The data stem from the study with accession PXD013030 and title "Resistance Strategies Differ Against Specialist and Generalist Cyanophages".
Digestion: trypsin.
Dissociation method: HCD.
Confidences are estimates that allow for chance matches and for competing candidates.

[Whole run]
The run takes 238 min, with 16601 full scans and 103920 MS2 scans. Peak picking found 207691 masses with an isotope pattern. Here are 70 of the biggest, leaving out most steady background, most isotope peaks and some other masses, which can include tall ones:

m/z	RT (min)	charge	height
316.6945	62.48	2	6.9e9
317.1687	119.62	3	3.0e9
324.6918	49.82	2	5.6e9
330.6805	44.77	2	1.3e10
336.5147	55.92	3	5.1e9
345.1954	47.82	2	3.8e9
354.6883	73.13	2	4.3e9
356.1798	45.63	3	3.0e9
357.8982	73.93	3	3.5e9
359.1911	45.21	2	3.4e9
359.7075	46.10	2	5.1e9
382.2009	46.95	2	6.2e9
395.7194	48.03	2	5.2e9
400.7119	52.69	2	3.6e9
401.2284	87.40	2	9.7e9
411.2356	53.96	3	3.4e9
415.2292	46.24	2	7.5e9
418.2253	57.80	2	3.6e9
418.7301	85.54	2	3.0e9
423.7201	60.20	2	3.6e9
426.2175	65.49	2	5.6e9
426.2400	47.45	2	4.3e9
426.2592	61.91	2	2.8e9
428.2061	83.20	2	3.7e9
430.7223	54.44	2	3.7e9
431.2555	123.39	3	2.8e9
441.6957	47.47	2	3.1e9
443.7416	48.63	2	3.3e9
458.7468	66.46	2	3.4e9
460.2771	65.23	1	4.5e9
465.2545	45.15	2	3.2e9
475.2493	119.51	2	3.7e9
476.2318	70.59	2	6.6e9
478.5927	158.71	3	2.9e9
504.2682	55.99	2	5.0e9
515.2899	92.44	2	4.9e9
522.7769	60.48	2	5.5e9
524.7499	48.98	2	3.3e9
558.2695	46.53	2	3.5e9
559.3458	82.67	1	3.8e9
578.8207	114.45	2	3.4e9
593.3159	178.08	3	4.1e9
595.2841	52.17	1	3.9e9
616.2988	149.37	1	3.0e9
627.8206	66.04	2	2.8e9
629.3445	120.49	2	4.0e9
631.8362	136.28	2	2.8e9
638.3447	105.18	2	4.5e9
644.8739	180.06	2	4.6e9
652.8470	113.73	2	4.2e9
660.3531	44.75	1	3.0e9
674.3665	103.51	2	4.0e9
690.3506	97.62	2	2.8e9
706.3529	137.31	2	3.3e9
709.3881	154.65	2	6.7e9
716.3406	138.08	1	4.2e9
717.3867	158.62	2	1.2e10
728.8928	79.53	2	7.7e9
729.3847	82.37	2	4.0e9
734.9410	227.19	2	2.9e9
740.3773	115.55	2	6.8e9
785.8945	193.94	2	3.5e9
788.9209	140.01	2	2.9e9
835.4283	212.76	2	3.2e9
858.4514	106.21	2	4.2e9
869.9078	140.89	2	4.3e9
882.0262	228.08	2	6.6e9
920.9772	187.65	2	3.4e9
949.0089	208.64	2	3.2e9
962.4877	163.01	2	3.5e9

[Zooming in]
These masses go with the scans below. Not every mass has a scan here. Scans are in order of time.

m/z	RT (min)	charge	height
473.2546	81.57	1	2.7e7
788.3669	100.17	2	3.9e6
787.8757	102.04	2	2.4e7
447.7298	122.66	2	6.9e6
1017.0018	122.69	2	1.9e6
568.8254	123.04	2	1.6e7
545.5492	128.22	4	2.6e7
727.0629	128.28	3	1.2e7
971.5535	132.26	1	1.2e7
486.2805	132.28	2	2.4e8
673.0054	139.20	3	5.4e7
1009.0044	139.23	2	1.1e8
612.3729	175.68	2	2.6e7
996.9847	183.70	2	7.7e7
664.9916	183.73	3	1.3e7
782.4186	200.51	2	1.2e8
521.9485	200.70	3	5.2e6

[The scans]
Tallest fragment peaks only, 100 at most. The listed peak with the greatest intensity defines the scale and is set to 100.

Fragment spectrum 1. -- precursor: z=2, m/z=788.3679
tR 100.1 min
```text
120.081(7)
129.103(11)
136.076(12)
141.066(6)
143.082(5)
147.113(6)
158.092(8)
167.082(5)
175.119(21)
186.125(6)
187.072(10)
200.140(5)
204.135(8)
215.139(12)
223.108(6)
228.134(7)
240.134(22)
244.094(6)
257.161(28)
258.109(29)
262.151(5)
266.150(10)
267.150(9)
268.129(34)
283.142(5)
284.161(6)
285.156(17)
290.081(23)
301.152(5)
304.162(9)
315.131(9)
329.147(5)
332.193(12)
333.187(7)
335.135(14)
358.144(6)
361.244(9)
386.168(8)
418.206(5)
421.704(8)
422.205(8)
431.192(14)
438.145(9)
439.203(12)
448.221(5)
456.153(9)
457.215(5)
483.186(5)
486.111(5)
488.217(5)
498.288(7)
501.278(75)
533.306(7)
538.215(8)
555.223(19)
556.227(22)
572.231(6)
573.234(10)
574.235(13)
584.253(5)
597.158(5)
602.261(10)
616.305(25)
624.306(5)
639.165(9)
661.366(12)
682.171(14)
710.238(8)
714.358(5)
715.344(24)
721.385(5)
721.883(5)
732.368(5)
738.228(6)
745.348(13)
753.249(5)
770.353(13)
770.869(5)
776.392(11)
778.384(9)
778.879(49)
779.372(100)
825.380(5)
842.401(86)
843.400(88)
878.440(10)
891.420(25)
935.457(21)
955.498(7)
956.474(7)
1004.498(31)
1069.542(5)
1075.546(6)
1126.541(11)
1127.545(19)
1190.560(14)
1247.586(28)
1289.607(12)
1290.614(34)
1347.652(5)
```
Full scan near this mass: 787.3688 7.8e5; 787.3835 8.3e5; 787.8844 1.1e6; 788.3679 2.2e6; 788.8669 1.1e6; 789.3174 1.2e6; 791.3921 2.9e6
Rank 1: ADAAGN[Deamidated]ALDDGAGTISR
P(correct): 99%
Ions assigned:
175.119,y1
262.151,y2
533.306,y5
661.366,y7
776.392,y8
891.420,y9
1004.498,y10
1075.546,y11
1190.560,y12
1247.586,y13
624.306,y13++
187.072,b2
258.109,b3
329.147,b4
386.168,b5
572.231,b7
158.092,y1-NH3
483.186,b6-H2O
301.152,a4
779.372,precursor-H2O++
244.094,internal-AGN[Deamidated]
315.131,internal-DAAG

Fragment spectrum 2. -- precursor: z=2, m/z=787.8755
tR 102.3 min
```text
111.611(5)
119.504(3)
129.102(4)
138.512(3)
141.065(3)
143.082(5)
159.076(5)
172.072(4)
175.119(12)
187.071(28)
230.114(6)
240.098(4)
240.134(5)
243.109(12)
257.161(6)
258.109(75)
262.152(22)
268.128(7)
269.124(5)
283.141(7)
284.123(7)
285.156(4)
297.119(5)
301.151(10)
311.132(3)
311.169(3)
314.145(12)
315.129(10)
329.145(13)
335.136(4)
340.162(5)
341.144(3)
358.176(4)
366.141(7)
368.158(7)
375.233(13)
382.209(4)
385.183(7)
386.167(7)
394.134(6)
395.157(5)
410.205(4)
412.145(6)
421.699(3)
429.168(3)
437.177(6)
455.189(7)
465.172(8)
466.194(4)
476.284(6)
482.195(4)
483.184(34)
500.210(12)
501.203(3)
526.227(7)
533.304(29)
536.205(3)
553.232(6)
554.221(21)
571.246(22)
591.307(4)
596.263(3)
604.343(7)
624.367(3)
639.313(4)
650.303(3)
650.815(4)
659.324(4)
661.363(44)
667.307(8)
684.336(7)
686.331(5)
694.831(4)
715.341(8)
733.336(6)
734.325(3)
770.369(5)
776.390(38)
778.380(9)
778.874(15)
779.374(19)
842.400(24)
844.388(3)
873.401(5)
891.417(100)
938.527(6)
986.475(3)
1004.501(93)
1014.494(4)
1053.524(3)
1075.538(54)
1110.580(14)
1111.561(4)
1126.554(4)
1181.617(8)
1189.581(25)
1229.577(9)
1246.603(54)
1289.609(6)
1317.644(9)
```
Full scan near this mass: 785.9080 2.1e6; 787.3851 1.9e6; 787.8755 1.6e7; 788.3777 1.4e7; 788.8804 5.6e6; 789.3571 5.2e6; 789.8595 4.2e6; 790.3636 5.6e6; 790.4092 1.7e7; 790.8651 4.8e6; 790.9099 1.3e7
Compared with scan 1, the neutral mass is about 0.98 Da lighter. Shared peaks include that scan's y1, y2, y5, y7, y8, y9, y10 and y11. Shifted by that mass: scan 1's b7 to 571.246, y12 to 1189.581, y13 to 1246.603.
Rank 1: ADAAGNALDDGAGTISR
P(correct): 99%
Ions assigned:
175.119,y1
262.152,y2
375.233,y3
476.284,y4
533.304,y5
604.343,y6
661.363,y7
776.390,y8
891.417,y9
1004.501,y10
1075.538,y11
1189.581,y12
1246.603,y13
1317.644,y14
659.324,y14++
187.071,b2
258.109,b3
329.145,b4
386.167,b5
500.210,b6
571.246,b7
684.336,b8
873.401,y9-H2O
1229.577,y13-NH3
650.815,y14-NH3++
686.331,y15-NH3++
240.098,b3-H2O
311.132,b4-H2O
368.158,b5-H2O
482.195,b6-H2O
483.184,b6-NH3
553.232,b7-H2O
554.221,b7-NH3
667.307,b8-NH3
159.076,a2
230.114,a3
301.151,a4
778.874,precursor-H2O++
143.082,internal-AA
172.072,internal-GN
243.109,internal-AGN
314.145,internal-AAGN
315.129,internal-DAAG
779.374,precursor-H2O++ iso1

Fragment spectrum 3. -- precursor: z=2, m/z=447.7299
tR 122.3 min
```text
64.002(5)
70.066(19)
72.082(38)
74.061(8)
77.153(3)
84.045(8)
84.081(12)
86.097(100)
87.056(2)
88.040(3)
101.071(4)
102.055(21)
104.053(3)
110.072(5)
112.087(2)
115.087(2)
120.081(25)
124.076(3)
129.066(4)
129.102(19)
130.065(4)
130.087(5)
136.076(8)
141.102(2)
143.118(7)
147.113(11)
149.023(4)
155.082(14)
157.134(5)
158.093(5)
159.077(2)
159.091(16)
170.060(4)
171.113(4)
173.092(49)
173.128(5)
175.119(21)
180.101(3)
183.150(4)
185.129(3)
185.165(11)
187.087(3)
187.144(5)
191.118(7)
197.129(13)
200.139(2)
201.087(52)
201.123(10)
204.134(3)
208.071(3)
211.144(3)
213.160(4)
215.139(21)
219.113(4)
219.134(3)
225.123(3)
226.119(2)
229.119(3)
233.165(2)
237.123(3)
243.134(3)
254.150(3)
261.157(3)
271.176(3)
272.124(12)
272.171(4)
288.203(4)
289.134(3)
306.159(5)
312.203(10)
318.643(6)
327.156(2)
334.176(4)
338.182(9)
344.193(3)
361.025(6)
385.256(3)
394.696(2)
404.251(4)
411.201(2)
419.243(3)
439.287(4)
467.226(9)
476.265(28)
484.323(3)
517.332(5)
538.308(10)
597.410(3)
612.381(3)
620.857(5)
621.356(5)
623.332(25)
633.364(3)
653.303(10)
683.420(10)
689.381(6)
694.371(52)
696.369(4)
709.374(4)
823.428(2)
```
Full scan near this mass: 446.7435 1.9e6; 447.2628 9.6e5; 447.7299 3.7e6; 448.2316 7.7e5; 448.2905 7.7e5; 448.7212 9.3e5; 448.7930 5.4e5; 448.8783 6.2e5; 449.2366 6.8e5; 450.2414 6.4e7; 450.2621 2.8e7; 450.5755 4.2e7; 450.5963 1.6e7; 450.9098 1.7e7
Rank 1: AEAFGLMR
P(correct): 99%
Ions assigned:
175.119,y1
306.159,y2
419.243,y3
476.265,y4
623.332,y5
694.371,y6
201.087,b2
272.124,b3
158.093,y1-NH3
289.134,y2-NH3
173.092,a2
143.118,internal-GL-CO
171.113,internal-GL
191.118,internal-AF-CO
219.113,internal-AF
84.045,immonium E-H2O
86.097,immonium L/I
102.055,immonium E
104.053,immonium M
112.087,immonium R-NH3
120.081,immonium F

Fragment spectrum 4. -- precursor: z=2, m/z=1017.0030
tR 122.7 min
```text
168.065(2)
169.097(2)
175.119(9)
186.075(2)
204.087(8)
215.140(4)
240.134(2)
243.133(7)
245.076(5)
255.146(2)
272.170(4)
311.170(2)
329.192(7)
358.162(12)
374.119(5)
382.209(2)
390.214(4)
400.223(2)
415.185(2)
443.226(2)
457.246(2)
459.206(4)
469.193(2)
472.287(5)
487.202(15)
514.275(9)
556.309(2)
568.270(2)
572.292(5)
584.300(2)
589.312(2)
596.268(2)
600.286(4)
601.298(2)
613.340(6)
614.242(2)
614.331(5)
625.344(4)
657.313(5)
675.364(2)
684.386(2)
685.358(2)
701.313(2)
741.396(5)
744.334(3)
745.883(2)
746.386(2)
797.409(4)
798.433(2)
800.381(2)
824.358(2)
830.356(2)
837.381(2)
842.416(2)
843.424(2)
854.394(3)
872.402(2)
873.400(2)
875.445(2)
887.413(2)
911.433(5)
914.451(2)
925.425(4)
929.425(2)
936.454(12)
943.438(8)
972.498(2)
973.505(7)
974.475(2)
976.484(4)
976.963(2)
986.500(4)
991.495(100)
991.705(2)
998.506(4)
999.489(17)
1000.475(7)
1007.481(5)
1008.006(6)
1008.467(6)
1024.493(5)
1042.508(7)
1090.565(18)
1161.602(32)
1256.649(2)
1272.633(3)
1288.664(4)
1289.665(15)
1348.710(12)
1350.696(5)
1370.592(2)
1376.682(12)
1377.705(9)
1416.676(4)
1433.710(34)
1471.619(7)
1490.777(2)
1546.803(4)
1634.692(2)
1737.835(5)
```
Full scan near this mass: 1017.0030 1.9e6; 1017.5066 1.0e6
Rank 1: unassigned

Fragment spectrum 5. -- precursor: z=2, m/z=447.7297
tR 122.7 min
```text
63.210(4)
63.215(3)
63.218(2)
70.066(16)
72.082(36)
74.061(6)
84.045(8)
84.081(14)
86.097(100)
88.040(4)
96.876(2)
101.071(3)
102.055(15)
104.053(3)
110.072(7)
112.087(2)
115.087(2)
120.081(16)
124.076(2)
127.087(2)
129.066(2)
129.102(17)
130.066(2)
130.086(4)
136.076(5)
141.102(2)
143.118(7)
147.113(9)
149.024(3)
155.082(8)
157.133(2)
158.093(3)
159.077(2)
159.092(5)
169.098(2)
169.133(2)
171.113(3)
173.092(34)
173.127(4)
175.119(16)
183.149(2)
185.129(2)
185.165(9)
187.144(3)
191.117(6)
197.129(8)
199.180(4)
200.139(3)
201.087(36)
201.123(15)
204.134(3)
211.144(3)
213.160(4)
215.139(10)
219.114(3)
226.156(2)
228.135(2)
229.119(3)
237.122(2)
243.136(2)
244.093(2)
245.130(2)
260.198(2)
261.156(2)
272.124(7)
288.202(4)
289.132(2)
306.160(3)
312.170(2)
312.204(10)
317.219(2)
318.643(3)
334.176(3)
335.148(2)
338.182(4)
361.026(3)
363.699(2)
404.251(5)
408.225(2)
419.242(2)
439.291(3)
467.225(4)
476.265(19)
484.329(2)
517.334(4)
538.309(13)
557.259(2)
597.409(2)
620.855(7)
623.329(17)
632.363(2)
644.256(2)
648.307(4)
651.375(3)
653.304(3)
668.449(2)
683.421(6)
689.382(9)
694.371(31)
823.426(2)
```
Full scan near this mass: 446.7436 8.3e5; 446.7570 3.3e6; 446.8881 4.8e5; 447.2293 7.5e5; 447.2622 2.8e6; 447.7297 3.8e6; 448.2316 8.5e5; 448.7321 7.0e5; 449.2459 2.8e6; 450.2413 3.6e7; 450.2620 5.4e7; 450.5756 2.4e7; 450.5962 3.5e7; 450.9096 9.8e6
Same precursor as scan 3 and at about the same time. Recurring here: scan 3's b2, b3, y1, y2, y3, y4, y5 and y6.
Rank 1: AEAFGLMR
P(correct): 99%
Ions assigned:
175.119,y1
306.160,y2
419.242,y3
476.265,y4
623.329,y5
312.170,y5++
694.371,y6
201.087,b2
272.124,b3
158.093,y1-NH3
289.132,y2-NH3
173.092,a2
143.118,internal-GL-CO
171.113,internal-GL
191.117,internal-AF-CO
219.114,internal-AF
245.130,internal-LM
84.045,immonium E-H2O
86.097,immonium L/I
102.055,immonium E
104.053,immonium M
112.087,immonium R-NH3
120.081,immonium F

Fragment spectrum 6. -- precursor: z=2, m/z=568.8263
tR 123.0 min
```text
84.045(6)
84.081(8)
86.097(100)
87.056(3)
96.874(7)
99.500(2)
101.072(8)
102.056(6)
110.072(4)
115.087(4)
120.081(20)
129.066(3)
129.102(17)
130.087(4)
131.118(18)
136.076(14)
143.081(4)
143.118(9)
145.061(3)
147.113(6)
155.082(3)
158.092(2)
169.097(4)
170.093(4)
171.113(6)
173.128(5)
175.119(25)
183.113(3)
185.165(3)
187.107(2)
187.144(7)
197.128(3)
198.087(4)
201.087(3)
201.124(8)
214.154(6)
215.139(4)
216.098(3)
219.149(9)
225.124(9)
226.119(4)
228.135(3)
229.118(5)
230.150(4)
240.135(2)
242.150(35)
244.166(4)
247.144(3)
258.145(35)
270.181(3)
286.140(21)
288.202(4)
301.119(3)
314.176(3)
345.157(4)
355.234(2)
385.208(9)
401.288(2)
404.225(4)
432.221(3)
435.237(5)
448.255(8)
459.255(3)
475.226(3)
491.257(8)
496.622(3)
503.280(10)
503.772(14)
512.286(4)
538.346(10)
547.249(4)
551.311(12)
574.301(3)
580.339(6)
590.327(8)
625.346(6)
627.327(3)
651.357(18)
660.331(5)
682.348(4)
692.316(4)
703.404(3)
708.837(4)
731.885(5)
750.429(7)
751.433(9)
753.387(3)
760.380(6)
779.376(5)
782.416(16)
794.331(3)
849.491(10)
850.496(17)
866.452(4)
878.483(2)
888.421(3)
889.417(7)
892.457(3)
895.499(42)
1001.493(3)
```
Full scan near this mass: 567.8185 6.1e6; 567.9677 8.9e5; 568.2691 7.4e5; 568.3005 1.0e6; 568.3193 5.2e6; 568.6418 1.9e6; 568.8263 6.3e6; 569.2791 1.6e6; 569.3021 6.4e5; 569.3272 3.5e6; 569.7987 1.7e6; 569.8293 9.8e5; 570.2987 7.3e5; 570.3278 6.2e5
Rank 1: LQLEDHLLR
P(correct): 99%
Ions assigned:
175.119,y1
288.202,y2
401.288,y3
538.346,y4
782.416,y6
895.499,y7
448.255,y7++
512.286,y8++
242.150,b2
355.234,b3
158.092,y1-NH3
503.280,y8-H2O++
503.772,y8-NH3++
225.124,b2-NH3
214.154,a2
84.045,immonium E-H2O
86.097,immonium L/I
101.072,immonium Q
102.056,immonium E
110.072,immonium H

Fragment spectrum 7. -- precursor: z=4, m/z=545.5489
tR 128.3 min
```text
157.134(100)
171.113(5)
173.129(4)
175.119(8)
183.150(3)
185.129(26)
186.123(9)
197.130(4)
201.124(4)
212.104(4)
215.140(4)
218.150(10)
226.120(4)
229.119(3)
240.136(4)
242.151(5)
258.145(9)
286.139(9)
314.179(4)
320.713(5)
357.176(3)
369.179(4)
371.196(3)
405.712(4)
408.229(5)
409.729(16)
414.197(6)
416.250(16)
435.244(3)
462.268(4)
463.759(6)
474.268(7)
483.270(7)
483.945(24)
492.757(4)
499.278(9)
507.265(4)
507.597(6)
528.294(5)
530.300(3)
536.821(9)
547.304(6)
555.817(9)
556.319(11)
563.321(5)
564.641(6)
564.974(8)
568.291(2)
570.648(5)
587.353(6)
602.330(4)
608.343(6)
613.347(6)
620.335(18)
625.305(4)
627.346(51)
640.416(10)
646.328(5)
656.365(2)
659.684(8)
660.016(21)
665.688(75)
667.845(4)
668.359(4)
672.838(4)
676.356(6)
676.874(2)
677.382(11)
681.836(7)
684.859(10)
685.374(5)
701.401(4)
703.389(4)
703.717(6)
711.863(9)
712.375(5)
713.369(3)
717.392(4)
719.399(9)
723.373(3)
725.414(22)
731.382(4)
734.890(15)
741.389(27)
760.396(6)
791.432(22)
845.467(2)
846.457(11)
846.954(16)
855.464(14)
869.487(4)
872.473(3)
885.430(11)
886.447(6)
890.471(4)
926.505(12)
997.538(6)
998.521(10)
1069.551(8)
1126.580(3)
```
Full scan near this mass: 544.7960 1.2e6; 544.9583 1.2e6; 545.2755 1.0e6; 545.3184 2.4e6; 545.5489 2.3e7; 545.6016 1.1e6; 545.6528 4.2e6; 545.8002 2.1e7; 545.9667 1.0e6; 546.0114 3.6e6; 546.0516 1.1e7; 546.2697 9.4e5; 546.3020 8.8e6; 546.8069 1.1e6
Rank 1: ALN[Deamidated]GIQLDKDLAGKNPNPTAK
P(correct): 98%
Ions assigned:
218.150,y2
416.250,y4
530.300,y5
627.346,y6
314.179,y6++
741.389,y7
371.196,y7++
869.487,y8
435.244,y8++
926.505,y9
463.759,y9++
997.538,y10
499.278,y10++
555.817,y11++
677.382,y13++
734.890,y14++
791.432,y15++
855.464,y16++
570.648,y16+++
608.343,y17+++
665.688,y19+++
703.389,y20+++
185.129,b2
357.176,b4
1069.551,b10
201.124,y2-NH3
723.373,y7-H2O
547.304,y11-NH3++
846.457,y16-H2O++
846.954,y16-NH3++
157.134,a2
171.113,internal-GI
186.123,internal-GK
212.104,internal-NP
229.119,internal-LN[Deamidated]
242.151,internal-IQ
286.139,internal-LN[Deamidated]G
414.197,internal-N[Deamidated]GIQ
556.319,y11++ iso1

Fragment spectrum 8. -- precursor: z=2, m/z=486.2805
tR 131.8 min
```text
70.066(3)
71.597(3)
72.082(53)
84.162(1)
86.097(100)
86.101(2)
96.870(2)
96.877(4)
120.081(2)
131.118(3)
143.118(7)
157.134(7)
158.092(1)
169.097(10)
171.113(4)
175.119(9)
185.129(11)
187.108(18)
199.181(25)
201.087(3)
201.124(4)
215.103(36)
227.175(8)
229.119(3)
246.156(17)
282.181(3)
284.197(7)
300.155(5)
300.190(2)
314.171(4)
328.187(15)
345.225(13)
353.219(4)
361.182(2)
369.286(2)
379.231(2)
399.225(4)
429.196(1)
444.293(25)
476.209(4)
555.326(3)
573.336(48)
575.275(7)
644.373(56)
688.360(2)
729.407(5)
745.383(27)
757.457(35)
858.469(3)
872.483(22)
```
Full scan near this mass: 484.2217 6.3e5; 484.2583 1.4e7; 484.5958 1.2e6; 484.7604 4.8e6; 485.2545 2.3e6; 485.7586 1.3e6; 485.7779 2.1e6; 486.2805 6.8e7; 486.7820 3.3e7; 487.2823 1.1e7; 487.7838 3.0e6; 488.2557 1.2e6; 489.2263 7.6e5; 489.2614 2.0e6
Rank 1: LLGLVDDAR
P(correct): 99%
Ions assigned:
175.119,y1
246.156,y2
361.182,y3
476.209,y4
575.275,y5
688.360,y6
745.383,y7
858.469,y8
227.175,b2
284.197,b3
158.092,y1-NH3
199.181,a2
143.118,internal-LG-CO
171.113,internal-LG
187.108,internal-VD-CO
215.103,internal-VD
328.187,internal-LVD
72.082,immonium V
86.097,immonium L/I

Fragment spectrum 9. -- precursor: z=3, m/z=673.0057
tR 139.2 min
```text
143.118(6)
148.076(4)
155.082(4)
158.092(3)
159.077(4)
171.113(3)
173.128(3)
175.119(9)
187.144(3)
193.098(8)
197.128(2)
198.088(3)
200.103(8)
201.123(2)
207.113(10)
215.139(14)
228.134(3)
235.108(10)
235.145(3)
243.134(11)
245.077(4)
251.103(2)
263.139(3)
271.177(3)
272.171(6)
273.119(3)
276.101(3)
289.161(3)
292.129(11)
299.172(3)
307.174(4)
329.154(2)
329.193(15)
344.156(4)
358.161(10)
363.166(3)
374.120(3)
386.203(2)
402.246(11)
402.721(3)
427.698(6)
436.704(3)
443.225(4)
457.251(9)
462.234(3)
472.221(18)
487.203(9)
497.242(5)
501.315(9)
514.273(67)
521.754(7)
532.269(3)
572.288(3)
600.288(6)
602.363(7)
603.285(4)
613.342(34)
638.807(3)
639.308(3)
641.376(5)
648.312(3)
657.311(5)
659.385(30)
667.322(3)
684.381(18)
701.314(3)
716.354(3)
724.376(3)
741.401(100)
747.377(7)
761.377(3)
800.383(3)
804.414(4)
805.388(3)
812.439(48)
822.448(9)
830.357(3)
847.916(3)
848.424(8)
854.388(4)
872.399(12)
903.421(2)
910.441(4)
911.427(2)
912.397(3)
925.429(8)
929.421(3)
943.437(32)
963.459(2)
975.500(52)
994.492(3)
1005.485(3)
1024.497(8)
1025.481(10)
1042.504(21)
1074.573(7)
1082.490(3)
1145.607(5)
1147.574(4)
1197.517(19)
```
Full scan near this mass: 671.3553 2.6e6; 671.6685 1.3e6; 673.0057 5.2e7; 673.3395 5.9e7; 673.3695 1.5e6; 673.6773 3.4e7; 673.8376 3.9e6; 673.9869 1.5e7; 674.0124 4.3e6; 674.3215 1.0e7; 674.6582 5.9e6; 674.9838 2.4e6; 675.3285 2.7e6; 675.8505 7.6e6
Rank 1: IEDELGSQAVYAGAVGQGPR
P(correct): 99%
Ions assigned:
175.119,y1
272.171,y2
329.193,y3
457.251,y4
514.273,y5
613.342,y6
307.174,y6++
684.381,y7
741.401,y8
812.439,y9
975.500,y10
1074.573,y11
1145.607,y12
243.134,b2
358.161,b3
487.203,b4
600.288,b5
657.311,b6
872.399,b8
943.437,b9
1042.504,b10
158.092,y1-NH3
497.242,y5-NH3
724.376,y8-NH3
854.388,b8-H2O
925.429,b9-H2O
1024.497,b10-H2O
1025.481,b10-NH3
215.139,a2
667.322,precursor-NH3+++
143.118,internal-LG-CO
155.082,internal-GP
171.113,internal-LG
200.103,internal-QA
207.113,internal-YA-CO
228.134,internal-GAV
235.108,internal-YA
235.145,internal-VY-CO
245.077,internal-ED
263.139,internal-VY
273.119,internal-GSQ
292.129,internal-YAG
299.172,internal-QAV
344.156,internal-GSQA
363.166,internal-YAGA
374.120,internal-EDE
386.203,internal-LGSQ
462.234,internal-QAVY
Likely interfering peptide: LTNRFDYDGDYGTVLNR (3+, m/z 673.66): y2 289.161, y3 402.246, y4 501.315, y5 602.363, y6 659.385, b6 747.377, y7 822.448, b7 910.441, y9 994.492, b9 1082.490, b10 1197.517

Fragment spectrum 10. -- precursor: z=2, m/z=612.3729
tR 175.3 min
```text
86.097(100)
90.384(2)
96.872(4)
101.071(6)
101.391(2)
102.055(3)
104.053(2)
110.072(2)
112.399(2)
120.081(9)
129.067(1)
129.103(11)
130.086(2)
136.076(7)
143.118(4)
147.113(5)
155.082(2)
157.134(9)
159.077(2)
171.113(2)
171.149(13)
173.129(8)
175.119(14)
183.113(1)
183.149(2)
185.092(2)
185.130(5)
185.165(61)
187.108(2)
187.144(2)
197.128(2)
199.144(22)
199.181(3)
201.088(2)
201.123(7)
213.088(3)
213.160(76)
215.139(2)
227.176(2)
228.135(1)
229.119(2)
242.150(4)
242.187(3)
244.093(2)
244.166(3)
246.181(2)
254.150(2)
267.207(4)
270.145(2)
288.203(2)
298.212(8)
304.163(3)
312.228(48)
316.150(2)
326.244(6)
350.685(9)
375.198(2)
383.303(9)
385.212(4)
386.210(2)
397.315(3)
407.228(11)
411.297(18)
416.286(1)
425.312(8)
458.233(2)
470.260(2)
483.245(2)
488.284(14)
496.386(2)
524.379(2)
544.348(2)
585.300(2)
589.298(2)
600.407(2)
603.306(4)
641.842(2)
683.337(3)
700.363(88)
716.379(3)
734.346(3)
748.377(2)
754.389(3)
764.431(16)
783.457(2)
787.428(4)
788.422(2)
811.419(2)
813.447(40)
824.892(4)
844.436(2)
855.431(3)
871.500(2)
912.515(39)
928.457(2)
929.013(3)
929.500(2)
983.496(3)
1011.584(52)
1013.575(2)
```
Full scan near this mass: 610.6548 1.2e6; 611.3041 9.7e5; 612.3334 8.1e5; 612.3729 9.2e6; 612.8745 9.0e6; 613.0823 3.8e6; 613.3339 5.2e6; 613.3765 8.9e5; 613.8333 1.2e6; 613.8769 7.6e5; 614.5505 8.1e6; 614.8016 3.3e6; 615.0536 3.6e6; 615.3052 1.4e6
Rank 1: IVVVLPDLAER
P(correct): 99%
Ions assigned:
175.119,y1
304.163,y2
375.198,y3
488.284,y4
603.306,y5
700.363,y6
350.685,y6++
813.447,y7
407.228,y7++
912.515,y8
1011.584,y9
213.160,b2
312.228,b3
411.297,b4
524.379,b5
585.300,y5-H2O
683.337,y6-NH3
185.165,a2
383.303,a4
496.386,a5
157.134,internal-LA-CO
171.149,internal-VV-CO
185.092,internal-PD-CO
185.130,internal-LA
199.144,internal-VV
201.088,internal-AE
201.123,internal-DL-CO
213.088,internal-PD
229.119,internal-DL
298.212,internal-VVV
86.097,immonium L/I
102.055,immonium E

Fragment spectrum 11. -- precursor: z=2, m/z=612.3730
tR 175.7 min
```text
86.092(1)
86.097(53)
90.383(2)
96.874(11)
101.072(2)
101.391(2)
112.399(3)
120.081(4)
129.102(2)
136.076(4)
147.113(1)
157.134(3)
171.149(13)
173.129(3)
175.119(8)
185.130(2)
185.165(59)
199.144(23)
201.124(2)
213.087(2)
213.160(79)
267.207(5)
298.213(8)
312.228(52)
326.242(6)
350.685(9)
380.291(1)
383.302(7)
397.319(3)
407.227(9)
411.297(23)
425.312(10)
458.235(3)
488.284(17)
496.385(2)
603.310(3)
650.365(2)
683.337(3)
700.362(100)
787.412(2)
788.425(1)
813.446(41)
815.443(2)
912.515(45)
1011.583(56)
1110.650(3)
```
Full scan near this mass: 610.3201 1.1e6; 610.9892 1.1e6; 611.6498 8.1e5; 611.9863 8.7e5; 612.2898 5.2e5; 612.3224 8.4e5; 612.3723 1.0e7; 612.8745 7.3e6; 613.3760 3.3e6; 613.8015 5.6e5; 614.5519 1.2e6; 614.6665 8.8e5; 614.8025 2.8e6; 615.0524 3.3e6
Same precursor as scan 10 and at about the same time. Recurring here: scan 10's y4, y5, y6, y6++, y7, y7++, y8 and y9.
Rank 1: IVVVLPDLAER
P(correct): 99%
Ions assigned:
175.119,y1
488.284,y4
603.310,y5
700.362,y6
350.685,y6++
813.446,y7
407.227,y7++
912.515,y8
1011.583,y9
1110.650,y10
213.160,b2
312.228,b3
411.297,b4
683.337,y6-NH3
185.165,a2
383.302,a4
157.134,internal-LA-CO
171.149,internal-VV-CO
185.130,internal-LA
199.144,internal-VV
213.087,internal-PD
298.213,internal-VVV
86.097,immonium L/I

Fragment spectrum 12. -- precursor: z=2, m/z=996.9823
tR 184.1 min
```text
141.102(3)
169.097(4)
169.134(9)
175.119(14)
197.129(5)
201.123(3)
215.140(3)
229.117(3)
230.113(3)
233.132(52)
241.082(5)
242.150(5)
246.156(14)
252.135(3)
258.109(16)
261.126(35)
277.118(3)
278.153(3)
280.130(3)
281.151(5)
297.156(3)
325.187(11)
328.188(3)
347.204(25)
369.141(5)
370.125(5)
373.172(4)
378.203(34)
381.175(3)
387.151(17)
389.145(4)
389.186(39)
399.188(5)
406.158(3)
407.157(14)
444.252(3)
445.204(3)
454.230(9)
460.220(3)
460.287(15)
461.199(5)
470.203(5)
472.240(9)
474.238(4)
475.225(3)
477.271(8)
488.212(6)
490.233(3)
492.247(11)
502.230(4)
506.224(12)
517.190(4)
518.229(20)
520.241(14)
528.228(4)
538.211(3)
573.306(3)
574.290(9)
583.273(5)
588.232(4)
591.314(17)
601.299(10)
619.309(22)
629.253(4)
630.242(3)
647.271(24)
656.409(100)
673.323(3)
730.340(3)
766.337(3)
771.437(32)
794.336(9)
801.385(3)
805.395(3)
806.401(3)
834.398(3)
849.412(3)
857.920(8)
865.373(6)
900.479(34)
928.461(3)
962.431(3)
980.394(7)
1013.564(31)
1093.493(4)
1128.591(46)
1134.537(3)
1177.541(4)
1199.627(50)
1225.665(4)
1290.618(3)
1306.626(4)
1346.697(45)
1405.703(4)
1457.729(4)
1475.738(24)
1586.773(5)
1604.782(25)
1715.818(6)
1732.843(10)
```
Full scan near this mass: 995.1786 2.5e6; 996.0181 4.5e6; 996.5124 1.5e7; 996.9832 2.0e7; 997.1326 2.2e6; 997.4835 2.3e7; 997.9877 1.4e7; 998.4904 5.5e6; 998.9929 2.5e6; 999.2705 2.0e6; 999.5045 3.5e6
Rank 1: M[Oxidation]IQEEFADLEDPVLTAR
P(correct): 99%
Ions assigned:
175.119,y1
246.156,y2
347.204,y3
460.287,y4
656.409,y6
771.437,y7
900.479,y8
1013.564,y9
1128.591,y10
1199.627,y11
1346.697,y12
1475.738,y13
1604.782,y14
1732.843,y15
261.126,b2
389.186,b3
518.229,b4
647.271,b5
794.336,b6
865.373,b7
1093.493,b9
591.314,y11-H2O++
1457.729,y13-H2O
1586.773,y14-H2O
1715.818,y15-NH3
857.920,y15-H2O++
197.129,b2-CH4SO
325.187,b3-CH4SO
454.230,b4-CH4SO
583.273,b5-CH4SO
630.242,b5-NH3
730.340,b6-CH4SO
233.132,a2
490.233,a4
201.123,internal-DL-CO
215.140,internal-LT
229.117,internal-DL
230.113,internal-QE-CO
242.150,internal-IQ
258.109,internal-QE
277.118,internal-EF
369.141,internal-QEE-H2O
387.151,internal-QEE

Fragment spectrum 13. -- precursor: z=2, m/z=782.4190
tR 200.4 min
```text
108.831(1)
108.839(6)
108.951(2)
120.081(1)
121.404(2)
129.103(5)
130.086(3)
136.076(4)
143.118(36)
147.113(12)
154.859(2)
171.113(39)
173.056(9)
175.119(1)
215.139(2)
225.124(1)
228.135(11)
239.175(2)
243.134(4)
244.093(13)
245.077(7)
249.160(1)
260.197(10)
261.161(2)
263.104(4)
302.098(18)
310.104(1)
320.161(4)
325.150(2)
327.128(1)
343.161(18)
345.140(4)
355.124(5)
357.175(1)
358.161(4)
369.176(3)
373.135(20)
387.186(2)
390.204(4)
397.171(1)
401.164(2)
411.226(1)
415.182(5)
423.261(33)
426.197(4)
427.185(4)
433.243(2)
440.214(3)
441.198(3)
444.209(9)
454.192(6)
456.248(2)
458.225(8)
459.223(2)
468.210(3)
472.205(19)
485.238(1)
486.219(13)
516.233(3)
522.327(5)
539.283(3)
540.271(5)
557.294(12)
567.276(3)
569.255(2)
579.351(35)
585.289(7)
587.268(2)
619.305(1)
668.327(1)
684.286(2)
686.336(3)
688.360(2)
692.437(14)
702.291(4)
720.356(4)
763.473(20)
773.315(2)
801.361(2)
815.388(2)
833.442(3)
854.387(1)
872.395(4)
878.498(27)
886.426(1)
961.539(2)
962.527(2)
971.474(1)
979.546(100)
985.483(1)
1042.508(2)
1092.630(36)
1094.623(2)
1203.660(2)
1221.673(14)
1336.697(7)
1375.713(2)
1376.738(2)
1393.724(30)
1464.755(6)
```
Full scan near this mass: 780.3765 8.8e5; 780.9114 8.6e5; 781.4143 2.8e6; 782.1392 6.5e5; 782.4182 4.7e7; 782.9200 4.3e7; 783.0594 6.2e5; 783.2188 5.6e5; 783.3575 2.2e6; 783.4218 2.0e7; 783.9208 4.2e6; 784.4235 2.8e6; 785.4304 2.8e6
Rank 1: VAGDEITDAIGVYLK
P(correct): 99%
Ions assigned:
147.113,y1
260.197,y2
423.261,y3
522.327,y4
579.351,y5
692.437,y6
763.473,y7
878.498,y8
979.546,y9
1092.630,y10
1221.673,y11
1336.697,y12
1393.724,y13
1464.755,y14
171.113,b2
228.135,b3
343.161,b4
472.205,b5
585.289,b6
686.336,b7
801.361,b8
872.395,b9
985.483,b10
1042.508,b11
129.103,y1-H2O
130.086,y1-NH3
961.539,y9-H2O
962.527,y9-NH3
1203.660,y11-H2O
1375.713,y13-H2O
688.360,y13-H2O++
325.150,b4-H2O
454.192,b5-H2O
567.276,b6-H2O
668.327,b7-H2O
854.387,b9-H2O
143.118,a2
444.209,a5
557.294,a6
173.056,internal-GD
215.139,internal-IT
225.124,internal-EI-H2O
243.134,internal-EI
244.093,internal-AGD
245.077,internal-DE
302.098,internal-GDE
320.161,internal-GVY
357.175,internal-DAIG
358.161,internal-DEI
373.135,internal-AGDE
415.182,internal-GDEI
433.243,internal-IGVY
136.076,immonium Y

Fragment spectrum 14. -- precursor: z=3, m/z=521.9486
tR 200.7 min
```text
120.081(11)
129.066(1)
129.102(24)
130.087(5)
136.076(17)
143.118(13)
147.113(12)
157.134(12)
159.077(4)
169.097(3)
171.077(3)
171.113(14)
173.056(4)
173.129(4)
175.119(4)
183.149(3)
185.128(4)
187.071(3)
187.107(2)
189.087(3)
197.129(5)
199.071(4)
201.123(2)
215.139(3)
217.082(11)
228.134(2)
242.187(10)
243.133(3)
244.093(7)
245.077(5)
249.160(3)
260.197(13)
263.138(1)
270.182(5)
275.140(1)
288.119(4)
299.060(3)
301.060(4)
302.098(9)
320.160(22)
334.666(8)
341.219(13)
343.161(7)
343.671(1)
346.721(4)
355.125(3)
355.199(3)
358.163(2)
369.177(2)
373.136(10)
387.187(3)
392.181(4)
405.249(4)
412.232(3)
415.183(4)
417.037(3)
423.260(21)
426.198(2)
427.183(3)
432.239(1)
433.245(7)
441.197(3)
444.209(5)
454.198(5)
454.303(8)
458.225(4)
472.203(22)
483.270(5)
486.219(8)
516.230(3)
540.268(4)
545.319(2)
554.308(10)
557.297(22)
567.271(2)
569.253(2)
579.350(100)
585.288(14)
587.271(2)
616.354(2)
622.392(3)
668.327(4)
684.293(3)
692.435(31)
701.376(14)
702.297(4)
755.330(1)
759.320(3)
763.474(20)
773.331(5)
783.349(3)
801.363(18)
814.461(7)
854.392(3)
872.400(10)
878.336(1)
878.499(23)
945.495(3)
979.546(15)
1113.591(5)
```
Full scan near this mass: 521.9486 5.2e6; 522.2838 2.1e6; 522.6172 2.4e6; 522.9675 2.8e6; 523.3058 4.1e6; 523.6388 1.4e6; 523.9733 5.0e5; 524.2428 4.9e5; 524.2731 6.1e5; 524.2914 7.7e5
The same neutral mass as scan 13, at another charge and at about the same time. Shared peaks include scan 13's y1, y2, y3, y5, y6, y7, y8 and y9.
Rank 1: VAGDEITDAIGVYLK
P(correct): 99%
Ions assigned:
147.113,y1
260.197,y2
423.260,y3
579.350,y5
692.435,y6
346.721,y6++
763.474,y7
878.499,y8
979.546,y9
171.113,b2
228.134,b3
343.161,b4
472.203,b5
585.288,b6
801.363,b8
872.400,b9
129.102,y1-H2O
130.087,y1-NH3
242.187,y2-H2O
405.249,y3-H2O
454.198,b5-H2O
668.327,b7-H2O
783.349,b8-H2O
854.392,b9-H2O
143.118,a2
444.209,a5
557.297,a6
129.066,internal-AG
157.134,internal-AI-CO
159.077,internal-DA-CO
173.056,internal-GD
185.128,internal-AI
187.071,internal-DA
189.087,internal-TD-CO
197.129,internal-IT-H2O
199.071,internal-TD-H2O
215.139,internal-IT
217.082,internal-TD
243.133,internal-EI
244.093,internal-AGD
245.077,internal-DE
263.138,internal-VY
270.182,internal-IGV
288.119,internal-TDA
302.098,internal-GDE
320.160,internal-GVY
341.219,internal-AIGV
358.163,internal-DEI
373.136,internal-AGDE
415.183,internal-GDEI
433.245,internal-IGVY
136.076,immonium Y

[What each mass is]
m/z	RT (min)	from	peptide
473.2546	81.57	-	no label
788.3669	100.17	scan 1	ADAAGN[Deamidated]ALDDGAGTISR
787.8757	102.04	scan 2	ADAAGNALDDGAGTISR
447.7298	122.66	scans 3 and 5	AEAFGLMR
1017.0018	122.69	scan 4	no label
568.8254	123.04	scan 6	LQLEDHLLR
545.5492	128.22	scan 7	ALN[Deamidated]GIQLDKDLAGKNPNPTAK
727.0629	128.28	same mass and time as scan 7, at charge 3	ALN[Deamidated]GIQLDKDLAGKNPNPTAK
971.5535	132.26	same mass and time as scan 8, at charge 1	LLGLVDDAR
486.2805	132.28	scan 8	LLGLVDDAR
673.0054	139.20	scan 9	IEDELGSQAVYAGAVGQGPR
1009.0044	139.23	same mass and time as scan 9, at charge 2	IEDELGSQAVYAGAVGQGPR
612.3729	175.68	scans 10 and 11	IVVVLPDLAER
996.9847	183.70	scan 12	M[Oxidation]IQEEFADLEDPVLTAR
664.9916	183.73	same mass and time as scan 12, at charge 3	M[Oxidation]IQEEFADLEDPVLTAR
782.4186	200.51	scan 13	VAGDEITDAIGVYLK
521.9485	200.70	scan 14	VAGDEITDAIGVYLK